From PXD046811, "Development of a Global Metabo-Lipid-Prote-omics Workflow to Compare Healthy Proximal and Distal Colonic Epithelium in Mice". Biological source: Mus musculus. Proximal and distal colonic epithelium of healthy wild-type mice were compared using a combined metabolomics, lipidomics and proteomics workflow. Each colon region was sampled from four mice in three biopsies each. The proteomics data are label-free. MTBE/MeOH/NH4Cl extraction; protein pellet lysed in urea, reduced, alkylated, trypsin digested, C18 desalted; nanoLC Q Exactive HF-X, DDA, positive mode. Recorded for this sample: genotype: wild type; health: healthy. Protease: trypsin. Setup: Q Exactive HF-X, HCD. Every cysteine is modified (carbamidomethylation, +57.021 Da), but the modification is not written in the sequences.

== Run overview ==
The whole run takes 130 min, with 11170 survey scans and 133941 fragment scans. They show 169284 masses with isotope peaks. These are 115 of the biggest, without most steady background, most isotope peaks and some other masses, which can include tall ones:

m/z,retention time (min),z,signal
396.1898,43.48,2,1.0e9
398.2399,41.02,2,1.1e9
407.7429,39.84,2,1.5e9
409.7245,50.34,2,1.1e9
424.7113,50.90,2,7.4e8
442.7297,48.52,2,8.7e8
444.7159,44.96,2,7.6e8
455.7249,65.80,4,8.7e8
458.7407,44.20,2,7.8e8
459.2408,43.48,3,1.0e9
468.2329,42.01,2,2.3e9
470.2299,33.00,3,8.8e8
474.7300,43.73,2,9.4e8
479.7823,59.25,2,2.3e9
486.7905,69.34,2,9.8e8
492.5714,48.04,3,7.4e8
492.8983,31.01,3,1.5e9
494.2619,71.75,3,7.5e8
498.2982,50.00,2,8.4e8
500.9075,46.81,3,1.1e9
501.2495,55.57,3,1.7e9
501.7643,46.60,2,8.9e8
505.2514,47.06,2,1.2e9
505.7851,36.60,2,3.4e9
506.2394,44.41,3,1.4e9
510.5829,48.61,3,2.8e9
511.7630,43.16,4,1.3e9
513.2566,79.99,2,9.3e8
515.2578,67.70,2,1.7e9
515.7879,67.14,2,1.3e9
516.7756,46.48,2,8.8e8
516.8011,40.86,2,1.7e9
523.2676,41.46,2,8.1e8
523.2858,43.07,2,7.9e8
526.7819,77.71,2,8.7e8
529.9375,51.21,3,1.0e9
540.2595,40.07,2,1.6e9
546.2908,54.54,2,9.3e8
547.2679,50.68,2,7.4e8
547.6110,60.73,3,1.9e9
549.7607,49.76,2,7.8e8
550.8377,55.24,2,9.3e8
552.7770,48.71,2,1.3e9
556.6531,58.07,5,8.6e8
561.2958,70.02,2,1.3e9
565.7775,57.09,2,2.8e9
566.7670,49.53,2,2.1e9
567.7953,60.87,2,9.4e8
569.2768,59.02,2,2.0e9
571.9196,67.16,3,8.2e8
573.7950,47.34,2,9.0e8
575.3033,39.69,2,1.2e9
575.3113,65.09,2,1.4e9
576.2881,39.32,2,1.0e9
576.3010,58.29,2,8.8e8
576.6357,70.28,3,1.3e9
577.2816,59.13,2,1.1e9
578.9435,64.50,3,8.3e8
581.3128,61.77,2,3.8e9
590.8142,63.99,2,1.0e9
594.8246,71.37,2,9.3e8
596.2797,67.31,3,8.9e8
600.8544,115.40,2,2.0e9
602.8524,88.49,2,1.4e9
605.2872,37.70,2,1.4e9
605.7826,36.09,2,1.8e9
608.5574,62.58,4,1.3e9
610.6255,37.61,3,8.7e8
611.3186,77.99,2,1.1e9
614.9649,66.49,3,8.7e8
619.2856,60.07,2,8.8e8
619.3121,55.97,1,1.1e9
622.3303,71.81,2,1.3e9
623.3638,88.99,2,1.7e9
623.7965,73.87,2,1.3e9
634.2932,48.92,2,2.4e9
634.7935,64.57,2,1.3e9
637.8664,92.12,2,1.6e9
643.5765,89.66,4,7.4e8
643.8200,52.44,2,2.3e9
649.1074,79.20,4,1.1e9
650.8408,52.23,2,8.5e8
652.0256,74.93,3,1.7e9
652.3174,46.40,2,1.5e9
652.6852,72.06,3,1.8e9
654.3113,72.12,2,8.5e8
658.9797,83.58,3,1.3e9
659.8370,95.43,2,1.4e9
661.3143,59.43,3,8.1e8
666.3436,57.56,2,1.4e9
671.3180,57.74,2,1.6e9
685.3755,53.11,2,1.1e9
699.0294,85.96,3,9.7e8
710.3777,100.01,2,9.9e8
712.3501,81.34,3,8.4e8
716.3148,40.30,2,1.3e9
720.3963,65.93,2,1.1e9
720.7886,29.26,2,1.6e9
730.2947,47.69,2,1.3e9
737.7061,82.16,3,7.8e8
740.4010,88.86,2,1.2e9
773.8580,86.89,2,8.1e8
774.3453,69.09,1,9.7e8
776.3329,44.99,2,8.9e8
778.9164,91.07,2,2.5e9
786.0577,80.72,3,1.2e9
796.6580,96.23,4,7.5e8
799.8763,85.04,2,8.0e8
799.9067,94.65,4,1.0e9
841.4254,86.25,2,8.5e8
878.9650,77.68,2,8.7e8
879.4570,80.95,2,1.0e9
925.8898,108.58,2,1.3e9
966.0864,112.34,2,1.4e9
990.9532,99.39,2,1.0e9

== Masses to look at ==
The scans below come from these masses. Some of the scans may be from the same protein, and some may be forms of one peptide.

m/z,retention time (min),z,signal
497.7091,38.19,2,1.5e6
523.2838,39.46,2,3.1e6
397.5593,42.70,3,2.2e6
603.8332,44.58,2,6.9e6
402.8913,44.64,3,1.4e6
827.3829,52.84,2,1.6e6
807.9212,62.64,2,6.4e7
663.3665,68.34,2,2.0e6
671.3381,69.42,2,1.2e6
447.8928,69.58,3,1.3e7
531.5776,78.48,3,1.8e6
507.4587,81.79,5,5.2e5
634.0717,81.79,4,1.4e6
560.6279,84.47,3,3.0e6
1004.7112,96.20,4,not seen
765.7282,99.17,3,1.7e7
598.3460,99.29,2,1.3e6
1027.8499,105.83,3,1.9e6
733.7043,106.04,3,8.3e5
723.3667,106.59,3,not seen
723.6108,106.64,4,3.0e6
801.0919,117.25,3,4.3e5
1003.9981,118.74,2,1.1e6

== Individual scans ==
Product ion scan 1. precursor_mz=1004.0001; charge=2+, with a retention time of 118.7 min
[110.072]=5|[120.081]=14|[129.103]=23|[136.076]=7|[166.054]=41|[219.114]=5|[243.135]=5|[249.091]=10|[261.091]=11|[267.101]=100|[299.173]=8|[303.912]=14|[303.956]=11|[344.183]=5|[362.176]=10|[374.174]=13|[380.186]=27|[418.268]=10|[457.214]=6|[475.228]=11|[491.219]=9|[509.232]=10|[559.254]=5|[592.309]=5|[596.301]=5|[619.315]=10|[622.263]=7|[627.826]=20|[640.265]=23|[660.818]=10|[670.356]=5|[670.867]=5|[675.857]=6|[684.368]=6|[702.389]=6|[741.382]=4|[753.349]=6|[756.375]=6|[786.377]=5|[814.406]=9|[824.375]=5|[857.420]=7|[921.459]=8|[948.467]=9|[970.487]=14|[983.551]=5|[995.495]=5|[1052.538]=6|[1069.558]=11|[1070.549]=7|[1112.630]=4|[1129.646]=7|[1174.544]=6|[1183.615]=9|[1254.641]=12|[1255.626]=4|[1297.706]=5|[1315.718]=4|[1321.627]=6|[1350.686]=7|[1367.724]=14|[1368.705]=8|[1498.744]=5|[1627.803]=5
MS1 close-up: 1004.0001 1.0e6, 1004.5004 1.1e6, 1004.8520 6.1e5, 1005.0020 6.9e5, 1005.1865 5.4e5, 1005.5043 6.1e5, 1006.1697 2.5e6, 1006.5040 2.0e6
Candidate peptides:
- ALKNNSNDIVNAIMELTM(ox) | confident
Fragment assignments: y2 at 267.101 | y1 at 166.054 | y3 at 380.186 | y5 at 640.265 | b12^2+ at 627.826 | b9 at 970.487 | b13 at 1367.724 | internal-IME at 374.174 | b12 at 1254.641 | internal-ME at 261.091 | b10 at 1069.558 | b12-NH3^2+ at 619.315 | y2-H2O at 249.091 | y3-H2O at 362.176 | y4 at 509.232 | y4-H2O at 491.219 | b11 at 1183.615 | b15^2+ at 814.406 | b17^2+ at 921.459 | internal-NAI at 299.173 | b13-NH3 at 1350.686 | y5-H2O at 622.263 | b8 at 857.420 | y6 at 753.349 | b13^2+ at 684.368 | b13-NH3^2+ at 675.857 | b10-NH3 at 1052.538 | b14 at 1498.744 | b15 at 1627.803 | internal-EL at 243.135 | internal-ELT at 344.183 | b11^2+ at 592.309 | y7 at 824.375 | precursor-NH3^2+ at 995.495 | b14-NH3^2+ at 741.382

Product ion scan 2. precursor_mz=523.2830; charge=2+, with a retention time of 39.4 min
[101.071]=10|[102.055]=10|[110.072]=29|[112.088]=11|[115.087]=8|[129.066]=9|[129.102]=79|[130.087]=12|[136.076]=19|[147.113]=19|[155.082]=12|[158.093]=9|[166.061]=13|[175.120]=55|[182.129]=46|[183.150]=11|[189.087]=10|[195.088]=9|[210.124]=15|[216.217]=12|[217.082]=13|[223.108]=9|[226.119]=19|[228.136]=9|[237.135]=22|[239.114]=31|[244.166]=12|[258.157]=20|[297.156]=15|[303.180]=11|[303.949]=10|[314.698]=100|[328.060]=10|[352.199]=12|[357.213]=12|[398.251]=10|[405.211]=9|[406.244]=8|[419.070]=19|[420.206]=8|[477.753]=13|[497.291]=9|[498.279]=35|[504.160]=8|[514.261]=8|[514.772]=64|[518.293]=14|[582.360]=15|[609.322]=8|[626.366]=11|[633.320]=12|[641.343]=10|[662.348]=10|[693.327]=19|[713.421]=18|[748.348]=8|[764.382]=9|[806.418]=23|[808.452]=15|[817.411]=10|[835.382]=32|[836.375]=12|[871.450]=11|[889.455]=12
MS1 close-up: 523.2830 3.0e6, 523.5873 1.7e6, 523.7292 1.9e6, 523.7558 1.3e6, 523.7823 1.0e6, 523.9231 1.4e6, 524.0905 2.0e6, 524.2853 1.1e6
Candidate peptides:
- RLLNEMNR | probable
Fragment assignments: precursor-NH3^2+ at 514.772 | y1 at 175.120 | y7 at 889.455 | imm(R-NH3) at 112.088 | b5 at 626.366 | b7 at 871.450 | imm(E) at 102.055 | y1-NH3 at 158.093 | y3 at 420.206

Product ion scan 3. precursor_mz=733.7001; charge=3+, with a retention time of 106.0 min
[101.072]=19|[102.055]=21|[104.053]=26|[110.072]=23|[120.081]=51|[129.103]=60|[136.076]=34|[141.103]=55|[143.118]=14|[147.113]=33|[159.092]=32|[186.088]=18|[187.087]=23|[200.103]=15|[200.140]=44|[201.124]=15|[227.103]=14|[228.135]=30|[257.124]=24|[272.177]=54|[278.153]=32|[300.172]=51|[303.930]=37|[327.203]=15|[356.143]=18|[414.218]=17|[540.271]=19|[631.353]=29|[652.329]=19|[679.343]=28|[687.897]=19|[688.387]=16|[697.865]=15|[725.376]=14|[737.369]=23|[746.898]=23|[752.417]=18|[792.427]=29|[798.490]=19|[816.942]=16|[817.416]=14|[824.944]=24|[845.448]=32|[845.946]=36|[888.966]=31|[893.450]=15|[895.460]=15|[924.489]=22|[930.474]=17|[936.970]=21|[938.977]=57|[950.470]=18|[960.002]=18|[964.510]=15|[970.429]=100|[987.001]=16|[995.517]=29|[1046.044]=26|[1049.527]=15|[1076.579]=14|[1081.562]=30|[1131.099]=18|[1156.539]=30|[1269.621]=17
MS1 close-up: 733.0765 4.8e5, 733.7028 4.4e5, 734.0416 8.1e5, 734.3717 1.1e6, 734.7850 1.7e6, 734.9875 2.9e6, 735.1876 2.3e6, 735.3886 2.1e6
Candidate peptides:
- LWNAALGGFLSVPDHVEDMK | probable
Fragment assignments: y8 at 970.429 | y1-H2O at 129.103 | a2 at 272.177 | b2 at 300.172 | imm(F) at 120.081 | y1 at 147.113 | imm(W) at 159.092 | y2 at 278.153 | y10 at 1156.539 | internal-LGG at 228.135 | imm(M) at 104.053 | internal-NAA at 257.124 | imm(H) at 110.072 | y13^2+ at 737.369 | imm(E) at 102.055 | y18^2+ at 950.470 | b9 at 930.474 | b3 at 414.218 | y11 at 1269.621 | y17^2+ at 893.450 | b17-NH3^2+ at 895.460

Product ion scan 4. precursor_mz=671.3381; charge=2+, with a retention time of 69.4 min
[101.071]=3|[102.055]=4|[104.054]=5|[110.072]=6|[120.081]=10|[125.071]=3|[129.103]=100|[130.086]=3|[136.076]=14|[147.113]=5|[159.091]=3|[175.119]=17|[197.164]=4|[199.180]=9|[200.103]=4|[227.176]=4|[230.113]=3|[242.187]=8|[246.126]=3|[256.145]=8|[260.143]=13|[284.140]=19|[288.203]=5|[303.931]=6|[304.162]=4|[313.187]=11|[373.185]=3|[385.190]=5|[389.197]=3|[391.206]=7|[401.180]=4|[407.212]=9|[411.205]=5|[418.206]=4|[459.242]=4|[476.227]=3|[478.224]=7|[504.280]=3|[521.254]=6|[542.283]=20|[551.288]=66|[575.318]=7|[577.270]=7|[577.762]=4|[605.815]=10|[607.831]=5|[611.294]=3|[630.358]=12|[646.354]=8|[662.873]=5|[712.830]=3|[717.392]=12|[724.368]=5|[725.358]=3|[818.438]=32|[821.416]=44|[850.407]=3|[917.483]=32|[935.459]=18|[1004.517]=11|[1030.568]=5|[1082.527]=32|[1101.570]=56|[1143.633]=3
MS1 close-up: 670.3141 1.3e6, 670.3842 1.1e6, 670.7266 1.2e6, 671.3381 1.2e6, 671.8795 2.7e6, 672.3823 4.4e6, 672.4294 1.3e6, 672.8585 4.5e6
Candidate peptides:
- MKFNPFVTSDR | confident
Fragment assignments: y7 at 821.416 | y9 at 1082.527 | y8 at 935.459 | y1 at 175.119 | b2 at 260.143 | imm(F) at 120.081 | y10^2+ at 605.815 | b3 at 407.212 | y4 at 478.224 | b4 at 521.254 | imm(M) at 104.054 | y6 at 724.368 | b3-H2O at 389.197

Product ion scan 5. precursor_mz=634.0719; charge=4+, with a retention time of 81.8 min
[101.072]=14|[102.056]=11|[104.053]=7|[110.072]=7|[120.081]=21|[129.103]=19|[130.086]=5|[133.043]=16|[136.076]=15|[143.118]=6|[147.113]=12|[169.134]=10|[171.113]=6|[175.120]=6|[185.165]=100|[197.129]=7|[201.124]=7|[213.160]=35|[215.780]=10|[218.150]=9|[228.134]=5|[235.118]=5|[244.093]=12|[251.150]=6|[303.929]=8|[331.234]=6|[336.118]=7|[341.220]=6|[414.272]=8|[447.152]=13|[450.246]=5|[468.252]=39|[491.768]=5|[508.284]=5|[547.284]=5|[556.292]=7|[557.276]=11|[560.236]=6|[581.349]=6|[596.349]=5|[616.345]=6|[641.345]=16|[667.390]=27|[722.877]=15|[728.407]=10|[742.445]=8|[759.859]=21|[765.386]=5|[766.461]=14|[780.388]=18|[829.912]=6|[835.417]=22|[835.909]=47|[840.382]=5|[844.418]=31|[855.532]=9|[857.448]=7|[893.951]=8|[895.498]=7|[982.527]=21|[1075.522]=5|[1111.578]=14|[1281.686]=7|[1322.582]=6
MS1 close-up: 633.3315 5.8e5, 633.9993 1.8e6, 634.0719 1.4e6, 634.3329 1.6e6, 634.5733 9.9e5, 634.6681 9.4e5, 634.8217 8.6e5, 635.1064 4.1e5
Candidate peptides:
- KKLDSLGLCPVSCSMEFIPHSK | confident
Fragment assignments: y4 at 468.252 | y13^2+ at 759.859 | imm(F) at 120.081 | b2^2+ at 129.103 | b12-NH3^2+ at 641.345 | imm(C(cam)) at 133.043 | y1 at 147.113 | imm(E) at 102.056 | y6 at 728.407 | b8 at 855.532 | b7 at 742.445 | imm(H) at 110.072 | b12-NH3 at 1281.686 | y7 at 857.448 | imm(M) at 104.053 | y11 at 1322.582 | b15-H2O^2+ at 829.912 | y5 at 581.349 | b9^2+ at 508.284 | y1-NH3 at 130.086 | y9 at 1075.522 | y4-H2O at 450.246
Probable second peptide in the scan: LVQDYGLESEVAQHLAK (3+, m/z 634.00): b2 at 213.160 | y2 at 218.150 | y3 at 331.234 | b3 at 341.220 | y5 at 596.349 | y6 at 667.390 | y7 at 766.461 | y8 at 895.498 | y9 at 982.527 | y10 at 1111.578

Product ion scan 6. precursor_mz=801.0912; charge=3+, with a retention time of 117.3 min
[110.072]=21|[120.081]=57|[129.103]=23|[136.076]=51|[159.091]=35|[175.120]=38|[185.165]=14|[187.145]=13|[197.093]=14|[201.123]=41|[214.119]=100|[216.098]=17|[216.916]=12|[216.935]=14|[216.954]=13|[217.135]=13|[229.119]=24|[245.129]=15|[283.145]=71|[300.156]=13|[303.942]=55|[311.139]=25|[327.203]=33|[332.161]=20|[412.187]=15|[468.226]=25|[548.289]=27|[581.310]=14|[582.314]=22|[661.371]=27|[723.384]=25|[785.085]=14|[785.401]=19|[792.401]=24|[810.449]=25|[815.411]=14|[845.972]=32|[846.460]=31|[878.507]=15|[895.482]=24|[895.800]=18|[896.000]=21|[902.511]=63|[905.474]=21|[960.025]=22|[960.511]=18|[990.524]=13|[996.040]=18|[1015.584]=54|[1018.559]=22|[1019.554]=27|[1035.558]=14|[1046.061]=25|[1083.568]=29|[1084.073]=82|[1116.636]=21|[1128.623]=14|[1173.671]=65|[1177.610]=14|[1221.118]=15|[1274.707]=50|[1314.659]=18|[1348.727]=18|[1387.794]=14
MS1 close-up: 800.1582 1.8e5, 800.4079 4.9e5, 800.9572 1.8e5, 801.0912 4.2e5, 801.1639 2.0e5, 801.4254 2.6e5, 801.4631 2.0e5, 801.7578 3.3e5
Candidate peptides:
- FYTAEVASAIGYLHSLNIIYR | probable
Fragment assignments: a2 at 283.145 | imm(F) at 120.081 | y8 at 1015.584 | imm(Y) at 136.076 | y10-NH3 at 1274.707 | y1 at 175.120 | y15^2+ at 845.972 | y5-NH3 at 661.371 | y19^2+ at 1046.061 | b2 at 311.139 | y14^2+ at 810.449 | y17^2+ at 960.025 | imm(H) at 110.072 | y11 at 1348.727 | y7 at 878.507 | b3 at 412.187 | internal-AEV at 300.156
Probable second peptide in the scan: VNLTGTIQLLEIMR (2+, m/z 800.96): b2 at 214.119 | b3 at 327.203 | y4 at 548.289 | y7 at 902.511 | y10 at 1173.671 | y12 at 1387.794

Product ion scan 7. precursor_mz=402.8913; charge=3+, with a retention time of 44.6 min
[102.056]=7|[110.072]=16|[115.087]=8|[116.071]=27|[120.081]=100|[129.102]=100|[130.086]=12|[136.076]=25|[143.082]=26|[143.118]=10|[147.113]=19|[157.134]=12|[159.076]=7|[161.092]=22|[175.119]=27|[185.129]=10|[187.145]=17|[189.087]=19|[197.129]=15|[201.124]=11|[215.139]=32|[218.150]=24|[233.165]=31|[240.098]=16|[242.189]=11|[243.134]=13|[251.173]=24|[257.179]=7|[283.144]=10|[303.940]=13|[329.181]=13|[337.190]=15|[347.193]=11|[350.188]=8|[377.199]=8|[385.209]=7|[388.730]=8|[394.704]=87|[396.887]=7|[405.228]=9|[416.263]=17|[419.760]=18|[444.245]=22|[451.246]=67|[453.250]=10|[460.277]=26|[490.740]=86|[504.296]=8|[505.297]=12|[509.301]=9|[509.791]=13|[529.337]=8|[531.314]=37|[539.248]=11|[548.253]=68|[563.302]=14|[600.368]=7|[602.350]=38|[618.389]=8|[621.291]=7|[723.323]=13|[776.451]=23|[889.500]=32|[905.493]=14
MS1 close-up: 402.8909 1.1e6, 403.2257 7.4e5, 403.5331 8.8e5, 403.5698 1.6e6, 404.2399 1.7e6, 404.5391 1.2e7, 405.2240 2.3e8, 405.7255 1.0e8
Candidate peptides:
- STIESALKTEK | probable
Fragment assignments: y1-H2O at 129.102 | y7 at 776.451 | a2 at 161.092 | y8-H2O^2+ at 444.245 | b2 at 189.087 | y1 at 147.113 | y8 at 905.493 | y9^2+ at 509.791 | y4 at 505.297 | y1-NH3 at 130.086 | y8^2+ at 453.250 | y3 at 377.199 | y5 at 618.389 | y7^2+ at 388.730 | precursor-H2O^3+ at 396.887 | imm(E) at 102.056 | y5-H2O at 600.368

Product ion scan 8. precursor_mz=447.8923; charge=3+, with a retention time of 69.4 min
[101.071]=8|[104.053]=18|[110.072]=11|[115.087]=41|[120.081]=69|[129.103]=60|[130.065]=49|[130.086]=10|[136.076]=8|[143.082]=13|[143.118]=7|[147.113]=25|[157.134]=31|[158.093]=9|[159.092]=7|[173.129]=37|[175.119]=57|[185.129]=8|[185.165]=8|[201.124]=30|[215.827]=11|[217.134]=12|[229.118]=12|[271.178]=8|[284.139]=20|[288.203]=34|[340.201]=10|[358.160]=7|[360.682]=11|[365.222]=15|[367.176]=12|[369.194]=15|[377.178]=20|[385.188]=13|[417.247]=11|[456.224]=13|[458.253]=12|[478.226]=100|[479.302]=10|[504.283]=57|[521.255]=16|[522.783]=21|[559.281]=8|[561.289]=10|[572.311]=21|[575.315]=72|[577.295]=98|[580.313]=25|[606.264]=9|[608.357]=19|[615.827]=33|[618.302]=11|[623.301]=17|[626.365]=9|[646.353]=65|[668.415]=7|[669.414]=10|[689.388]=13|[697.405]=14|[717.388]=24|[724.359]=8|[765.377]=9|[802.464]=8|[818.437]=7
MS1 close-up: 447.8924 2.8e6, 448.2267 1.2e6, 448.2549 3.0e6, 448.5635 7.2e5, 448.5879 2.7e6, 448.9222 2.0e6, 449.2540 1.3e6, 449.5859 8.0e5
The same neutral mass as scan 4, at another charge and at about the same time. Shared peaks include that scan's b4, y1, y4 and y6.
Candidate peptides:
- MKFNPFVTSDR | confident
Fragment assignments: y4 at 478.226 | y5 at 577.295 | imm(F) at 120.081 | y1 at 175.119 | y3 at 377.178 | imm(M) at 104.053 | b4 at 521.255 | b5 at 618.302 | b6 at 765.377 | y1-NH3 at 158.093 | y6 at 724.359 | y5-H2O at 559.281
Probable second peptide in the scan: KIPWTAAASELR (3+, m/z 448.25): y2 at 288.203 | y3 at 417.247 | y5 at 575.315 | b5 at 626.365 | y6 at 646.353 | b6 at 697.405 | y7 at 717.388 | y8 at 818.437

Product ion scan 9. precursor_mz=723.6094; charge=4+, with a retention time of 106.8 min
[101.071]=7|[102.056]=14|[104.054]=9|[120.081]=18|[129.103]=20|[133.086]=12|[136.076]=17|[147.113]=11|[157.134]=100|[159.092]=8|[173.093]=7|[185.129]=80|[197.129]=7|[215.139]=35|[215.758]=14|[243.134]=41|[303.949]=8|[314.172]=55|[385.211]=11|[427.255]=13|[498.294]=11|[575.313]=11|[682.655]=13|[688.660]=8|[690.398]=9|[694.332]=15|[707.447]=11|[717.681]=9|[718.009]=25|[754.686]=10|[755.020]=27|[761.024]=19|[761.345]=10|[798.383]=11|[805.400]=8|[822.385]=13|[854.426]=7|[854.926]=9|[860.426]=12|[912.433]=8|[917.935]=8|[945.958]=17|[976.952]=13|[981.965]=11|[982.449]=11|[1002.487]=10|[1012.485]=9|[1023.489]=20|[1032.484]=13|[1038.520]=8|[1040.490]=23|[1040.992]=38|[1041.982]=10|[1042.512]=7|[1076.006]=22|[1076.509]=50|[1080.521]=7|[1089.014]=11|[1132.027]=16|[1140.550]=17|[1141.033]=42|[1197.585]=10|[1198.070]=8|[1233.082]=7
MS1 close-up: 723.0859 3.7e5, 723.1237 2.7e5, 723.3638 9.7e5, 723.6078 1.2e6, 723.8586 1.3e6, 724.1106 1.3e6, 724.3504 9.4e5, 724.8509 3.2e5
Candidate peptides:
- ALELAIEAGAEDVKEAEDEEEKN(deam)LFK | likely
Fragment assignments: a2 at 157.134 | b2 at 185.129 | b3 at 314.172 | y19^2+ at 1076.509 | y20^2+ at 1141.033 | internal-LE at 243.134 | y18^2+ at 1040.992 | internal-LE-CO at 215.139 | y19^3+ at 718.009 | y1-H2O at 129.103 | y20^3+ at 761.024 | imm(F) at 120.081 | y20-H2O^2+ at 1132.027 | y18^3+ at 694.332 | imm(E) at 102.056 | y18-NH3^2+ at 1032.484 | y22^3+ at 822.385 | b4 at 427.255 | y16^2+ at 976.952 | y1 at 147.113 | b5 at 498.294 | internal-AIEA at 385.211 | y21^2+ at 1197.585 | y17^2+ at 1012.485 | y14^2+ at 854.926 | y13^2+ at 805.400 | y15^2+ at 912.433 | y22^2+ at 1233.082

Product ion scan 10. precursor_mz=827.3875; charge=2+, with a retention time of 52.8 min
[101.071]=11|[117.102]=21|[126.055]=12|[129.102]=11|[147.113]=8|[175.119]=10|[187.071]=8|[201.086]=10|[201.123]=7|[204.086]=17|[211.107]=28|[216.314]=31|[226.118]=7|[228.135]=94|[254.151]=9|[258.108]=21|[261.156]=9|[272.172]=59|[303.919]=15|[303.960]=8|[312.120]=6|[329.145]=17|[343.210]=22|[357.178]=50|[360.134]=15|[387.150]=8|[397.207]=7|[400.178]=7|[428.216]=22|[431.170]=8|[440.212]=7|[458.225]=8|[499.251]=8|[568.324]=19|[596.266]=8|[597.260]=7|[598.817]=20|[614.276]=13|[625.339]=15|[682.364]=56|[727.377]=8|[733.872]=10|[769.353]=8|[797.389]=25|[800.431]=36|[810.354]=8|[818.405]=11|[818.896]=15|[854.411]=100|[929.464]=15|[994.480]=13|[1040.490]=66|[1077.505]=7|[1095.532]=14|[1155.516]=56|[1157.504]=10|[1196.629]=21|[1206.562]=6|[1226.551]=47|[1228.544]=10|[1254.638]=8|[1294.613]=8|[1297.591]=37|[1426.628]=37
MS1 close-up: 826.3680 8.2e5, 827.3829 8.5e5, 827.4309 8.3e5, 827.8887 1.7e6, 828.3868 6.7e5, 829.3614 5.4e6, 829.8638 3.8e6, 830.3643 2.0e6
Candidate peptides:
- VQEAADWGDGGPQAPR | confident
Fragment assignments: y9 at 854.411 | b2 at 228.135 | y10 at 1040.490 | y2 at 272.172 | y7 at 682.364 | y11 at 1155.516 | b3 at 357.178 | y12 at 1226.551 | y13 at 1297.591 | y14 at 1426.628 | b2-NH3 at 211.107 | y8 at 797.389 | b4 at 428.216 | y3 at 343.210 | internal-QE at 258.108 | y5 at 568.324 | internal-QEA at 329.145 | y6 at 625.339 | b6 at 614.276 | imm(Q) at 101.071 | internal-EA at 201.086 | y1 at 175.119 | internal-EAAD at 387.150 | internal-AD at 187.071 | b6-H2O at 596.266 | b5 at 499.251 | internal-PQ at 226.118

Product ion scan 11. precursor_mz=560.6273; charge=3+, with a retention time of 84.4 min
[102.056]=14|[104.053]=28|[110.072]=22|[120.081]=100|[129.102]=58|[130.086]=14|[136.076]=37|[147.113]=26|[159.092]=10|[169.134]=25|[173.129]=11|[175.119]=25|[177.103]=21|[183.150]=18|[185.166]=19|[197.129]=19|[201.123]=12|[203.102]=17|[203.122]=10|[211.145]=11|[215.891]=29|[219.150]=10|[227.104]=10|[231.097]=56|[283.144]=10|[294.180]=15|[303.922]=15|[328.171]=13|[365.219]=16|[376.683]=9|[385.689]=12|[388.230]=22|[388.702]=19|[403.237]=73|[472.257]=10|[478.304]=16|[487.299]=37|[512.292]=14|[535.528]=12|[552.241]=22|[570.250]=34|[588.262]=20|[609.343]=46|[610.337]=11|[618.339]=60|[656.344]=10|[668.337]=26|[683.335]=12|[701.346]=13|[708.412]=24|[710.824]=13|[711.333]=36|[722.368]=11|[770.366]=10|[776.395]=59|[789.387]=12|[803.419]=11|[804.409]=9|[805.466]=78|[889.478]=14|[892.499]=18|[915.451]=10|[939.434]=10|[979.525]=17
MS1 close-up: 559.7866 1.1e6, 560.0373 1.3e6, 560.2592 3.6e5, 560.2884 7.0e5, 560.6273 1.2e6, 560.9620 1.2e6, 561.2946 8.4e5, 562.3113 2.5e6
Candidate peptides:
- EGKDASLSSPVMLAFK | confident
Fragment assignments: imm(F) at 120.081 | y7 at 805.466 | y7^2+ at 403.237 | y1-H2O at 129.102 | y5 at 609.343 | b6-H2O at 570.250 | imm(M) at 104.053 | y1 at 147.113 | y6 at 708.412 | b6 at 588.262 | y8 at 892.499 | y9 at 979.525 | y3 at 365.219 | y4 at 478.304 | y2 at 294.180 | a1 at 102.056 | y1-NH3 at 130.086 | internal-PVMLA at 512.292 | internal-PVM at 328.171 | b7 at 701.346 | b7-H2O at 683.335 | b8-H2O^2+ at 385.689 | b8-H2O at 770.366

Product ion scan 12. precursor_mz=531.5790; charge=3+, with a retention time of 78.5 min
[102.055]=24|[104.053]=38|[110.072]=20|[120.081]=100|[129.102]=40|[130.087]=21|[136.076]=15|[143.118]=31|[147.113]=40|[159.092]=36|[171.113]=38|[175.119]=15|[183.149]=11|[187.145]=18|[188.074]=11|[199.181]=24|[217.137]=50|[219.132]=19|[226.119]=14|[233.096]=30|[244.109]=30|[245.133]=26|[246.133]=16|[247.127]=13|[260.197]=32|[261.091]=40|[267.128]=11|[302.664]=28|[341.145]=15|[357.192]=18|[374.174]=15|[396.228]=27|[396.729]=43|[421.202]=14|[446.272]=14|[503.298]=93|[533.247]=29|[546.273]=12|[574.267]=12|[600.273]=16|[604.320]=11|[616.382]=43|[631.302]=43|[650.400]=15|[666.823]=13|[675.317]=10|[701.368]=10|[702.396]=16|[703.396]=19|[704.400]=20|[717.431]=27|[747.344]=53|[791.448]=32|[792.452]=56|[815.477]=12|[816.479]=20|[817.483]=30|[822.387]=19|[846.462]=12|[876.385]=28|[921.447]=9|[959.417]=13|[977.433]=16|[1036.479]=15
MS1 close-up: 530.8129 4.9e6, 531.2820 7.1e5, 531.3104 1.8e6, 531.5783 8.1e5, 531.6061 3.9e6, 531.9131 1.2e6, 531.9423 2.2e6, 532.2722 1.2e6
Candidate peptides:
- MEAPQDVFEHSFR | confident
Fragment assignments: imm(F) at 120.081 | y10^2+ at 631.302 | b2 at 261.091 | imm(M) at 104.053 | a2 at 233.096 | imm(E) at 102.055 | imm(H) at 110.072 | y6 at 822.387 | y8 at 1036.479 | internal-PQD at 341.145 | y1 at 175.119 | y10^3+ at 421.202 | y11^2+ at 666.823 | y9-NH3^2+ at 574.267 | y4 at 546.273 | y5 at 675.317 | y7 at 921.447
Probable second peptide in the scan: FNRDVDETIGWIK (3+, m/z 531.61): y1 at 147.113 | y2 at 260.197 | y3 at 446.272 | y4 at 503.298 | b4 at 533.247 | y5 at 616.382 | y6 at 717.431 | b6 at 747.344 | b7 at 876.385 | b8 at 977.433

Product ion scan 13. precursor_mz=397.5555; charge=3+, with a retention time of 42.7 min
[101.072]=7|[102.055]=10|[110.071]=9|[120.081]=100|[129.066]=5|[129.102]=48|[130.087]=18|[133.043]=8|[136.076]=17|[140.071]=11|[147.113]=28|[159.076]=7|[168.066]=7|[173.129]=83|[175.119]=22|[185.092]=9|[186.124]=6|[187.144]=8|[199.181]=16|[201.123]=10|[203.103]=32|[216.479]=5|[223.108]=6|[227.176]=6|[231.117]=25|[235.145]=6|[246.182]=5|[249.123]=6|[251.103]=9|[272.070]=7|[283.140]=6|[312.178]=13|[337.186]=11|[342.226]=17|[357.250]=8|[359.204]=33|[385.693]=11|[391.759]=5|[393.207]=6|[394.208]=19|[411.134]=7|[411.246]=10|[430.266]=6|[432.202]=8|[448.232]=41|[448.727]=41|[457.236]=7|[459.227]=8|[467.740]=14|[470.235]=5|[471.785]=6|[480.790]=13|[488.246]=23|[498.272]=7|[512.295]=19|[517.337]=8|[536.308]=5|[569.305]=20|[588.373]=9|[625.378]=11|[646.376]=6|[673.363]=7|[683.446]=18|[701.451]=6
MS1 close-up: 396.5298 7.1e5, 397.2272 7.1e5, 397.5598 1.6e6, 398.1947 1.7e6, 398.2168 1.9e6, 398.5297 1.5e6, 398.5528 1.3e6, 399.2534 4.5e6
Candidate peptides: no reliable match

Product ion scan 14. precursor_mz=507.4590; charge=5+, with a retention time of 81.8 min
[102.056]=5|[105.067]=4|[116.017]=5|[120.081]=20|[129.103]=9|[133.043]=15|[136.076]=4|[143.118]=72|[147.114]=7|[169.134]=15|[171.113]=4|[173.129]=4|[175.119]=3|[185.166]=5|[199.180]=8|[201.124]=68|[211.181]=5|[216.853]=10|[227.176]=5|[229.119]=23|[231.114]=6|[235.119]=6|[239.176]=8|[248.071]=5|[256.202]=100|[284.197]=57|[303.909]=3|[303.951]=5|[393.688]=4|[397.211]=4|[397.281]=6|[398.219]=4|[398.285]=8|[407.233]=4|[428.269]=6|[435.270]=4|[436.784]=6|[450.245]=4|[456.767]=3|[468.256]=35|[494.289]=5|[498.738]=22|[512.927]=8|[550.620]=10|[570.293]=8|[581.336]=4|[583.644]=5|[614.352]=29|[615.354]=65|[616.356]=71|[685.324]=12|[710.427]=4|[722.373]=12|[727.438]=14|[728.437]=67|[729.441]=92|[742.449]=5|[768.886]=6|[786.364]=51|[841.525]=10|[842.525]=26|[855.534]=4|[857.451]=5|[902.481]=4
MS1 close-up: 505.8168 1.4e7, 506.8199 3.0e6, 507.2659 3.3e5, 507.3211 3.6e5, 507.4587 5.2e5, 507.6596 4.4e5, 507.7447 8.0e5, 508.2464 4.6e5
The same neutral mass as scan 5, at another charge and at about the same time. Recurring here: that scan's b2^2+, b7, b8, y1, y4, y5 and y7.
Candidate peptides:
- KKLDSLGLCPVSCSMEFIPHSK | probable
Fragment assignments: y4 at 468.256 | imm(F) at 120.081 | imm(C(cam)) at 133.043 | b2^2+ at 129.103 | y1 at 147.114 | b8^2+ at 428.269 | imm(E) at 102.056 | b7 at 742.449 | y7 at 857.451 | y4-H2O at 450.245 | y5 at 581.336 | b8 at 855.534

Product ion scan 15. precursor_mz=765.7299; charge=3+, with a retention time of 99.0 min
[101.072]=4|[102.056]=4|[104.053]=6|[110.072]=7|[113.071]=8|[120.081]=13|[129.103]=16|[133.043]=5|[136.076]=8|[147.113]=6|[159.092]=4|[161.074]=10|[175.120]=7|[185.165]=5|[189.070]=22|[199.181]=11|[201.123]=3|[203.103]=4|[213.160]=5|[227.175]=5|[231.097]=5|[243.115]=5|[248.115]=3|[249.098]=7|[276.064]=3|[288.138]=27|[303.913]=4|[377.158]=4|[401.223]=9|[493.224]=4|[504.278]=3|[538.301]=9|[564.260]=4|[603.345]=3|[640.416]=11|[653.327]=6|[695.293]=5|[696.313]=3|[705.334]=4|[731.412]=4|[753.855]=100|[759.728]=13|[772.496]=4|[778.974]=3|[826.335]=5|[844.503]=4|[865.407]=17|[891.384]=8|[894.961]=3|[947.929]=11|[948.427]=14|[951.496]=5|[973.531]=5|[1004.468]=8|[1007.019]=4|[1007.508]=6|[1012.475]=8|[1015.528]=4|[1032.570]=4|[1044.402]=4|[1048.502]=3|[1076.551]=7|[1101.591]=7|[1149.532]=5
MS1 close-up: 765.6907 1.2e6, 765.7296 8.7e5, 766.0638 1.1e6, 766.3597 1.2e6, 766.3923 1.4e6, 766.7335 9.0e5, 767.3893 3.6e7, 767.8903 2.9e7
Candidate peptides:
- QHQLDMEALKQELQVLSER | confident
Fragment assignments: precursor-H2O^3+ at 759.728 | y9 at 1101.591 | b2-NH3 at 249.098 | y1 at 175.120 | imm(H) at 110.072 | b11-NH3^2+ at 653.327 | imm(M) at 104.053 | y16^2+ at 951.496 | y8 at 973.531 | y17^2+ at 1015.528 | b3-NH3 at 377.158 | y6 at 731.412 | imm(E) at 102.056 | y17-NH3^2+ at 1007.019 | a1 at 101.072 | y7 at 844.503 | b9-H2O at 1048.502 | y4 at 504.278 | y15^2+ at 894.961 | b2-H2O at 248.115 | y5 at 603.345
Probable second peptide in the scan: GMVLLCDPPYHFPDDLSYR (3+, m/z 765.69): b2 at 189.070 | b3 at 288.138 | b4 at 401.223 | y4 at 538.301 | y7 at 865.407 | y8 at 1012.475 | y9 at 1149.532

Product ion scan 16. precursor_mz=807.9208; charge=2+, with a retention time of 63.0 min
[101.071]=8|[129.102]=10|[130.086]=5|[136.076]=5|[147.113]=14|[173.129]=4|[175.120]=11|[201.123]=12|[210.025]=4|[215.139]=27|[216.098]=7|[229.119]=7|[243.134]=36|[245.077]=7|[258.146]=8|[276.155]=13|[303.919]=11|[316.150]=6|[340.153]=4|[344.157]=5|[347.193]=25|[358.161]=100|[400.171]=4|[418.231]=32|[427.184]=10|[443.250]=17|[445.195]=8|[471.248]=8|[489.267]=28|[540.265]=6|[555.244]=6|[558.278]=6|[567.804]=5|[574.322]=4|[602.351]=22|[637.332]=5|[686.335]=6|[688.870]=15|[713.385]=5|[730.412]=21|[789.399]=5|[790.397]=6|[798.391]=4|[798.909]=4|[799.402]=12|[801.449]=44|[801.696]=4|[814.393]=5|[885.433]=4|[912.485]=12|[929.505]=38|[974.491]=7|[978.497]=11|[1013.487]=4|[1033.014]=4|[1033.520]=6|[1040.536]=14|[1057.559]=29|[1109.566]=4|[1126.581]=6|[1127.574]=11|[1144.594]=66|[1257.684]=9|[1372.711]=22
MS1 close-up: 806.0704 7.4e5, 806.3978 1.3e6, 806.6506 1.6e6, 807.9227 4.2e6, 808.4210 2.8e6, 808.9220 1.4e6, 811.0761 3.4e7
Candidate peptides:
- IEDLSQQAQLAAAEK | confident
Fragment assignments: b3 at 358.161 | y11 at 1144.594 | y8 at 801.449 | y9 at 929.505 | b2 at 243.134 | y4 at 418.231 | y10 at 1057.559 | y5 at 489.267 | a2 at 215.139 | y3 at 347.193 | y6 at 602.351 | y13 at 1372.711 | y7 at 730.412 | a4 at 443.250 | y1 at 147.113 | y10-NH3 at 1040.536 | y2 at 276.155 | y9-NH3 at 912.485 | precursor-NH3^2+ at 799.402 | internal-LS at 201.123 | y11-NH3 at 1127.574 | y1-H2O at 129.102 | y12 at 1257.684 | y2-H2O at 258.146 | internal-EDLS at 445.195 | imm(Q) at 101.071 | b4 at 471.248 | internal-ED at 245.077 | internal-DL at 229.119 | internal-SQ at 216.098 | b10 at 1126.581 | b6 at 686.335 | internal-DLS at 316.150 | b5 at 558.278 | b5-H2O at 540.265 | b7 at 814.393 | internal-SQQ at 344.157 | y7-NH3 at 713.385 | y1-NH3 at 130.086 | precursor-H2O^2+ at 798.909 | b3-H2O at 340.153 | b8 at 885.433 | internal-LS-CO at 173.129 | b9 at 1013.487

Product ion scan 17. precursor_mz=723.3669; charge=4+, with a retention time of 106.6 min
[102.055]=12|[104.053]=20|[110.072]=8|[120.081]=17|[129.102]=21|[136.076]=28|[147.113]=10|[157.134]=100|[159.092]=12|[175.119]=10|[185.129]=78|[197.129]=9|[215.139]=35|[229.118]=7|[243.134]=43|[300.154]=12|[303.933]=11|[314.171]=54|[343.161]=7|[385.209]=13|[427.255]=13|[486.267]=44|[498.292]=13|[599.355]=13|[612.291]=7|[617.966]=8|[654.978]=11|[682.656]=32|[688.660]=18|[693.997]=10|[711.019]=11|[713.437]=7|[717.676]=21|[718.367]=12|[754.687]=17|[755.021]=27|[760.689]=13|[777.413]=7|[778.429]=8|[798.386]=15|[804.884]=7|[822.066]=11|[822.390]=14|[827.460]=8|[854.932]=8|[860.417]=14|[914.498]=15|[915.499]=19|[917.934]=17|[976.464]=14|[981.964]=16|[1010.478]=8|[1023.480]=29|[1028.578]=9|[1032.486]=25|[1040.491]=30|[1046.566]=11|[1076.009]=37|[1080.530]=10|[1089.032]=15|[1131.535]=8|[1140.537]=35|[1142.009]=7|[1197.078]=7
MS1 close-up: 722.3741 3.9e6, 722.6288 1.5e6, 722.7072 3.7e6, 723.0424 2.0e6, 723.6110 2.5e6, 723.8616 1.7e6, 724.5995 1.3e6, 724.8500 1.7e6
Candidate peptides:
- ALELAIEAGAEDVKEAEDEEEKNLFK | probable
Fragment assignments: a2 at 157.134 | b2 at 185.129 | b3 at 314.171 | internal-LE at 243.134 | y19^2+ at 1076.009 | internal-LE-CO at 215.139 | y20^2+ at 1140.537 | y18^2+ at 1040.491 | y1-H2O at 129.102 | y19^3+ at 717.676 | imm(F) at 120.081 | y21^3+ at 798.386 | y16^2+ at 976.464 | y20^3+ at 760.689 | b4 at 427.255 | internal-AIEA at 385.209 | b5 at 498.292 | imm(E) at 102.055 | y22^3+ at 822.066 | y18^3+ at 693.997 | y1 at 147.113 | y20-H2O^2+ at 1131.535 | y21^2+ at 1197.078
Probable second peptide in the scan: WKEGNFNVYLSDLIPVDR (3+, m/z 722.37): y1 at 175.119 | y4 at 486.267 | y5 at 599.355 | y7 at 827.460 | y8 at 914.498

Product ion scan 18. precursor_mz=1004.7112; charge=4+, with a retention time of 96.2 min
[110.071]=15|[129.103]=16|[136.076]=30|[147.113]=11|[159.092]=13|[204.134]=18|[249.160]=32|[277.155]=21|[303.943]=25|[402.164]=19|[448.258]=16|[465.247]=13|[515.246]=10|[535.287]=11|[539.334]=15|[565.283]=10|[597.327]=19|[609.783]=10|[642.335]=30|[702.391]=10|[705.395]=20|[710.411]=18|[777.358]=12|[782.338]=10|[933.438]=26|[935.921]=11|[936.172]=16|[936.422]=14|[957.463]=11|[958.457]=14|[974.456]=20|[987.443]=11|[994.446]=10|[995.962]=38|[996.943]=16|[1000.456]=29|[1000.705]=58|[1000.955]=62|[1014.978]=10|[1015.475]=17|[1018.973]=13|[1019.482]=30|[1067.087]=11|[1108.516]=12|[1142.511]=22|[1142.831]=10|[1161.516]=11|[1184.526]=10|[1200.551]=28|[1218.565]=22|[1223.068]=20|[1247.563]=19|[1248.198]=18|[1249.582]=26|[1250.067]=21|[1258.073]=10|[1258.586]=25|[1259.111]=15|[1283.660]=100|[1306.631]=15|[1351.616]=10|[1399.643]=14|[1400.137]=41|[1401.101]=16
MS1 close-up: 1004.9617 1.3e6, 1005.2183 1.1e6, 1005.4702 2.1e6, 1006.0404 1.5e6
Candidate peptides:
- YLTLTHNCNTPWADNWLVDRGDDEAESHGLSPFGK | probable
Fragment assignments: precursor-NH3^4+ iso2 at 1000.955 | precursor-NH3^4+ iso1 at 1000.705 | y25^2+ iso1 at 1400.137 | a2 at 249.160 | imm(Y) at 136.076 | precursor-NH3^4+ at 1000.456 | b10-H2O at 1200.551 | y23-NH3^2+ at 1249.582 | y25^3+ at 933.438 | y12 at 1258.586 | b10 at 1218.565 | b2 at 277.155 | y7 at 705.395 | y2 at 204.134 | y19^2+ iso1 at 1015.475 | y4 at 448.258 | y1-H2O at 129.103 | imm(H) at 110.071 | y25^2+ at 1399.643 | y18^2+ at 958.457 | y9^2+ at 465.247 | imm(W) at 159.092 | y5 at 535.287 | y1 at 147.113 | b16^2+ at 994.446 | y23^2+ at 1258.073 | y19^2+ at 1014.978 | b10^2+ at 609.783 | y11^2+ at 565.283

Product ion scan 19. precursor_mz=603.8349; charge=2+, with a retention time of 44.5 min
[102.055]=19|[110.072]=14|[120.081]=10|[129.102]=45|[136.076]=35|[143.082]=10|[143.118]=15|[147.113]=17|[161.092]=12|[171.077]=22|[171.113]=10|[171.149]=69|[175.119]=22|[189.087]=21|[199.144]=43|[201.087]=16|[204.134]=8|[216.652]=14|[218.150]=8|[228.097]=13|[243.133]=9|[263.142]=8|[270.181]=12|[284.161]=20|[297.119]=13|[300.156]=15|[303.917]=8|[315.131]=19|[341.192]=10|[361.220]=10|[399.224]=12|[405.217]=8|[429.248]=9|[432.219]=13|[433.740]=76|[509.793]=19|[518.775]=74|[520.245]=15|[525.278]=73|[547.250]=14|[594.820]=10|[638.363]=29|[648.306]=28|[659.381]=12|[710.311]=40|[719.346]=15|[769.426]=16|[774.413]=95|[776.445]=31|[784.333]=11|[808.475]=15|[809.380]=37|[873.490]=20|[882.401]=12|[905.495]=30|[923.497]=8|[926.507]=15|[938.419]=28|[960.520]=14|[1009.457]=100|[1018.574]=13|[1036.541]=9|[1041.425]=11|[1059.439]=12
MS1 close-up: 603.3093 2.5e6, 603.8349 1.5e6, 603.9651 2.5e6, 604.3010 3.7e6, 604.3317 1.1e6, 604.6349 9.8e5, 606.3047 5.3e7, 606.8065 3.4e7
Same neutral mass as scan 7, at another charge and at about the same time. Recurring here: scan 7's b2, y1, y7, y8 and y9^2+.
Candidate peptides:
- STIESALKTEK | probable
Fragment assignments: y1-H2O at 129.102 | y7 at 776.445 | y8 at 905.495 | b2-H2O at 171.077 | b2 at 189.087 | b3-H2O at 284.161 | y9^2+ at 509.793 | imm(E) at 102.055 | y1 at 147.113 | y9 at 1018.574 | a2 at 161.092
Probable second peptide in the scan: VVAEVYDQER (2+, m/z 604.30): y1 at 175.119 | b2 at 199.144 | b3 at 270.181 | b4 at 399.224 | y3 at 432.219 | y4 at 547.250 | y5 at 710.311 | y6 at 809.380 | y7 at 938.419 | y8 at 1009.457

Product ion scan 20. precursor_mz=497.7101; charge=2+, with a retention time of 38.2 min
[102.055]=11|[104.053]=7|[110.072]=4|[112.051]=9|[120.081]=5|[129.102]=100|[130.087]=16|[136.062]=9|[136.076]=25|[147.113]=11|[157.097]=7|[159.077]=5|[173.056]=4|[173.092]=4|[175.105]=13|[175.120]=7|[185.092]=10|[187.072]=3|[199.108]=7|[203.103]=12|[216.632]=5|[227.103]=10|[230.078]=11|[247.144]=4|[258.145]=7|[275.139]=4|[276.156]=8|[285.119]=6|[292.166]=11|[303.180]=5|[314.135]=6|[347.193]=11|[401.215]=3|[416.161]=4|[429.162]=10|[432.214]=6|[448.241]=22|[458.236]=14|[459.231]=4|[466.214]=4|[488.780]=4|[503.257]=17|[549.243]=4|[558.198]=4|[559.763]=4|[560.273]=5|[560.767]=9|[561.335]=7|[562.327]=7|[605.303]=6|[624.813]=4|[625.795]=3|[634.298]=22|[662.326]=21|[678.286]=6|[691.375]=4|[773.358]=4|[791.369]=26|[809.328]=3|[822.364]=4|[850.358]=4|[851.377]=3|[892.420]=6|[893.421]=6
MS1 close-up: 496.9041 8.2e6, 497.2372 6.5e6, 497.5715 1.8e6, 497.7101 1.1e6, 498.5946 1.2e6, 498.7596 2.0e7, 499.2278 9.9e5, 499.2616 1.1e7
Candidate peptides:
- N(deam)GGMMAEGAR | probable
Fragment assignments: y6 at 634.298 | y5 at 503.257 | b3 at 230.078 | imm(E) at 102.055 | imm(M) at 104.053 | y1 at 175.120 | y4 at 432.214 | y3 at 303.180 | y8 at 822.364 | b2 at 173.056

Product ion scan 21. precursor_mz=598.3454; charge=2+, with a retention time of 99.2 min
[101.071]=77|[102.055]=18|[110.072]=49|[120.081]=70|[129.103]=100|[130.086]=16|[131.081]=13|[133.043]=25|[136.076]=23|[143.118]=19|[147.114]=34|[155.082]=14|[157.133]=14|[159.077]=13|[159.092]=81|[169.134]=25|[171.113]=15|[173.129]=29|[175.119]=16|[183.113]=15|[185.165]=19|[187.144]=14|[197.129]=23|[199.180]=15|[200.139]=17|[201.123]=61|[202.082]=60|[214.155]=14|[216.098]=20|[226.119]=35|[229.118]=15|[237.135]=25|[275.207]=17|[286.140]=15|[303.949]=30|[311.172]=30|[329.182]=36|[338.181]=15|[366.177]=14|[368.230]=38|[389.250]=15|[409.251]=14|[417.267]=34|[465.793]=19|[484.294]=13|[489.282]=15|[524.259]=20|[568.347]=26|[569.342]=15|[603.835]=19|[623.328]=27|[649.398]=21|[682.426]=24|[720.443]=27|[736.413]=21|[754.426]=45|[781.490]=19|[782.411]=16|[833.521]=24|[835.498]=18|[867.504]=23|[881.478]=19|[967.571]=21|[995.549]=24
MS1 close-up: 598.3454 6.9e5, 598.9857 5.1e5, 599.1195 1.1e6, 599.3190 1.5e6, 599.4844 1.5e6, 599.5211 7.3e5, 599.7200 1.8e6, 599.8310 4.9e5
Candidate peptides:
- LSQIWTVHVL | confident
Fragment assignments: imm(W) at 159.092 | imm(Q) at 101.071 | b2 at 201.123 | imm(H) at 110.072 | y6 at 754.426 | y3 at 368.230 | b3 at 329.182 | b3-H2O at 311.172 | a2 at 173.129 | y5 at 568.347 | y7 at 867.504 | y6-H2O at 736.413 | internal-WTVH at 524.259 | y8-H2O^2+ at 489.282 | internal-TVH at 338.181 | b2-H2O at 183.113

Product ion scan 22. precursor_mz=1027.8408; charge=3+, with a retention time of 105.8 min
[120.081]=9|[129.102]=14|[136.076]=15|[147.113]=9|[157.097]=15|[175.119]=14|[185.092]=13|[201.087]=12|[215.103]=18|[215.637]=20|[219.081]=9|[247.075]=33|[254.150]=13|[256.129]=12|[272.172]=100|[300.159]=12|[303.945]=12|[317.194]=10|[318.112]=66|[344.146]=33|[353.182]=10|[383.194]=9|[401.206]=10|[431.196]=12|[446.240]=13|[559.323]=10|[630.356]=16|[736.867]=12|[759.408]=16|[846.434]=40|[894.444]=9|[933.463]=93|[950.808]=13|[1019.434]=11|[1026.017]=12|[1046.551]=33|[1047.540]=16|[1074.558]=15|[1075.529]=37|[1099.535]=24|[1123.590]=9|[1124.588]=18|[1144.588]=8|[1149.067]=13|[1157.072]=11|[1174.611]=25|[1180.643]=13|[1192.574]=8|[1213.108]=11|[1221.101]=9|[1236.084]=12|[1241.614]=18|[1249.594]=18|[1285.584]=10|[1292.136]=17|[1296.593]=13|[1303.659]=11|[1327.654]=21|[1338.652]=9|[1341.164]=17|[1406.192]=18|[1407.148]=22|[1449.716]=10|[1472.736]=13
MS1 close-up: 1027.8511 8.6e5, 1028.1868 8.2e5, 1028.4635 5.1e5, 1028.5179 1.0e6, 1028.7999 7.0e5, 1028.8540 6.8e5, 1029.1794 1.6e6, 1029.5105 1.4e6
Candidate peptides:
- DTLALKPMNCPAHCLM(ox)FAHRPRSWR | unlikely
Fragment assignments: b11 at 1241.614 | y21^2+ at 1341.164 | y1 at 175.119 | b4 at 401.206 | b13 at 1449.716 | imm(F) at 120.081 | b4-H2O at 383.194

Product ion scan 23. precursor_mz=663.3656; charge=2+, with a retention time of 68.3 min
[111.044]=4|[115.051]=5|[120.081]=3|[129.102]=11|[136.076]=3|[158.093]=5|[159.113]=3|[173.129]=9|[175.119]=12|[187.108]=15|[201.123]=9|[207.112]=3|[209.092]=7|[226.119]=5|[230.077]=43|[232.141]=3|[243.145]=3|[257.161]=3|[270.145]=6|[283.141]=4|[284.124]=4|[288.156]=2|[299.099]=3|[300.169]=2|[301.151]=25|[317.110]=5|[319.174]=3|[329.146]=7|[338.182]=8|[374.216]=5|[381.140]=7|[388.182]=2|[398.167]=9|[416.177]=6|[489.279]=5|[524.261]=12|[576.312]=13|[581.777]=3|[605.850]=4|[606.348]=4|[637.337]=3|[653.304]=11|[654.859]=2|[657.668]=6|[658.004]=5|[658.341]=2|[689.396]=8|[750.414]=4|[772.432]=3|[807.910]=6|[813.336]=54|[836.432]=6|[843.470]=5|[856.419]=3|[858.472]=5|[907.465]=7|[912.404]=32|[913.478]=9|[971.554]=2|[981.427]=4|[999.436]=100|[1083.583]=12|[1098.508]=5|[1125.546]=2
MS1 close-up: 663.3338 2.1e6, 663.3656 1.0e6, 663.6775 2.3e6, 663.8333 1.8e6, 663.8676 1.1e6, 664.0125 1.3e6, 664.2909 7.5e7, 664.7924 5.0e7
Candidate peptides:
- NKGIYLLYEGR | confident
Fragment assignments: b5 at 576.312 | y9 at 1083.583 | y1 at 175.119 | y7 at 913.478 | b6 at 689.396 | b2-NH3 at 226.119 | y1-NH3 at 158.093 | b3-NH3 at 283.141 | y10^2+ at 606.348 | y6 at 750.414 | y5^2+ at 319.174 | y5 at 637.337 | b2 at 243.145 | y2 at 232.141 | imm(Y) at 136.076 | b3 at 300.169 | precursor-NH3^2+ at 654.859
Probable second peptide in the scan: GGDVSVCEWYR (2+, m/z 664.29): b2 at 115.051 | b3 at 230.077 | b4 at 329.146 | y2 at 338.182 | b5 at 416.177 | y3 at 524.261 | y4 at 653.304 | y5 at 813.336 | y6 at 912.404 | y7 at 999.436 | y8 at 1098.508

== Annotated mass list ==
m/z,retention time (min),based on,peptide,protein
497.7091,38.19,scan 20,N(deam)GGMMAEGAR,Taco1
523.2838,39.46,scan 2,RLLNEMNR,Dpep1
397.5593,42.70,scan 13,unassigned,-
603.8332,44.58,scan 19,STIESALKTEK,Taco1
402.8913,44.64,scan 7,STIESALKTEK,Taco1
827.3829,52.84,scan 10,VQEAADWGDGGPQAPR,Crybg2
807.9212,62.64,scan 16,IEDLSQQAQLAAAEK,Naca
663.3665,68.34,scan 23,NKGIYLLYEGR,Taco1
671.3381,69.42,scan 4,MKFNPFVTSDR,Rpl26
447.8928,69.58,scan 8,MKFNPFVTSDR,Rpl26
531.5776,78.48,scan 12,MEAPQDVFEHSFR,Crybg2
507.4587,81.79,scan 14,KKLDSLGLCPVSCSMEFIPHSK,Taco1
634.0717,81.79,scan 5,KKLDSLGLCPVSCSMEFIPHSK,Taco1
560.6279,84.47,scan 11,EGKDASLSSPVMLAFK,Tsnax
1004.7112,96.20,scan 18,YLTLTHNCNTPWADNWLVDRGDDEAESHGLSPFGK,Dpep1
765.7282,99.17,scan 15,QHQLDMEALKQELQVLSER,Triobp
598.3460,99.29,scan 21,LSQIWTVHVL,Crybg2
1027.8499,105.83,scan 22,DTLALKPMNCPAHCLM(ox)FAHRPRSWR (only a guess),-
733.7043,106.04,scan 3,LWNAALGGFLSVPDHVEDMK,Crybg2
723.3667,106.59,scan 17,ALELAIEAGAEDVKEAEDEEEKNLFK,Taco1
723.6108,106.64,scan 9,ALELAIEAGAEDVKEAEDEEEKN(deam)LFK (uncertain),"Taco1, if the peptide is right"
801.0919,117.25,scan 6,FYTAEVASAIGYLHSLNIIYR,Sgk2
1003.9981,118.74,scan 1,ALKNNSNDIVNAIMELTM(ox),Naca

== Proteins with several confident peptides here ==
- Scans 1 and 16: 2 peptides of Nascent polypeptide-associated complex subunit alpha (Naca, Q60817). These scans cover residues 128-142 and 198-215 of its 215 residues.
- Scans 2 and 18: 2 peptides of Dipeptidase 1 (Dpep1, P31428). These scans cover residues 163-205 of its 410 residues.
- Scans 3, 10, 12 and 21: 4 peptides of Crystallin beta-gamma domain containing 2 (Crybg2, A0A2I3BQG2). These scans cover residues 356-368, 421-436, 1697-1716 and 1816-1825 of its 1825 residues.
- Scans 5, 7, 14, 17, 19, 20 and 23: 5 peptides of Translational activator of cytochrome c oxidase 1 (Taco1, Q8K0Z7). These scans cover residues 117-138, 168-177, 203-228 and 241-262 of its 294 residues. Scan 9 may belong here too.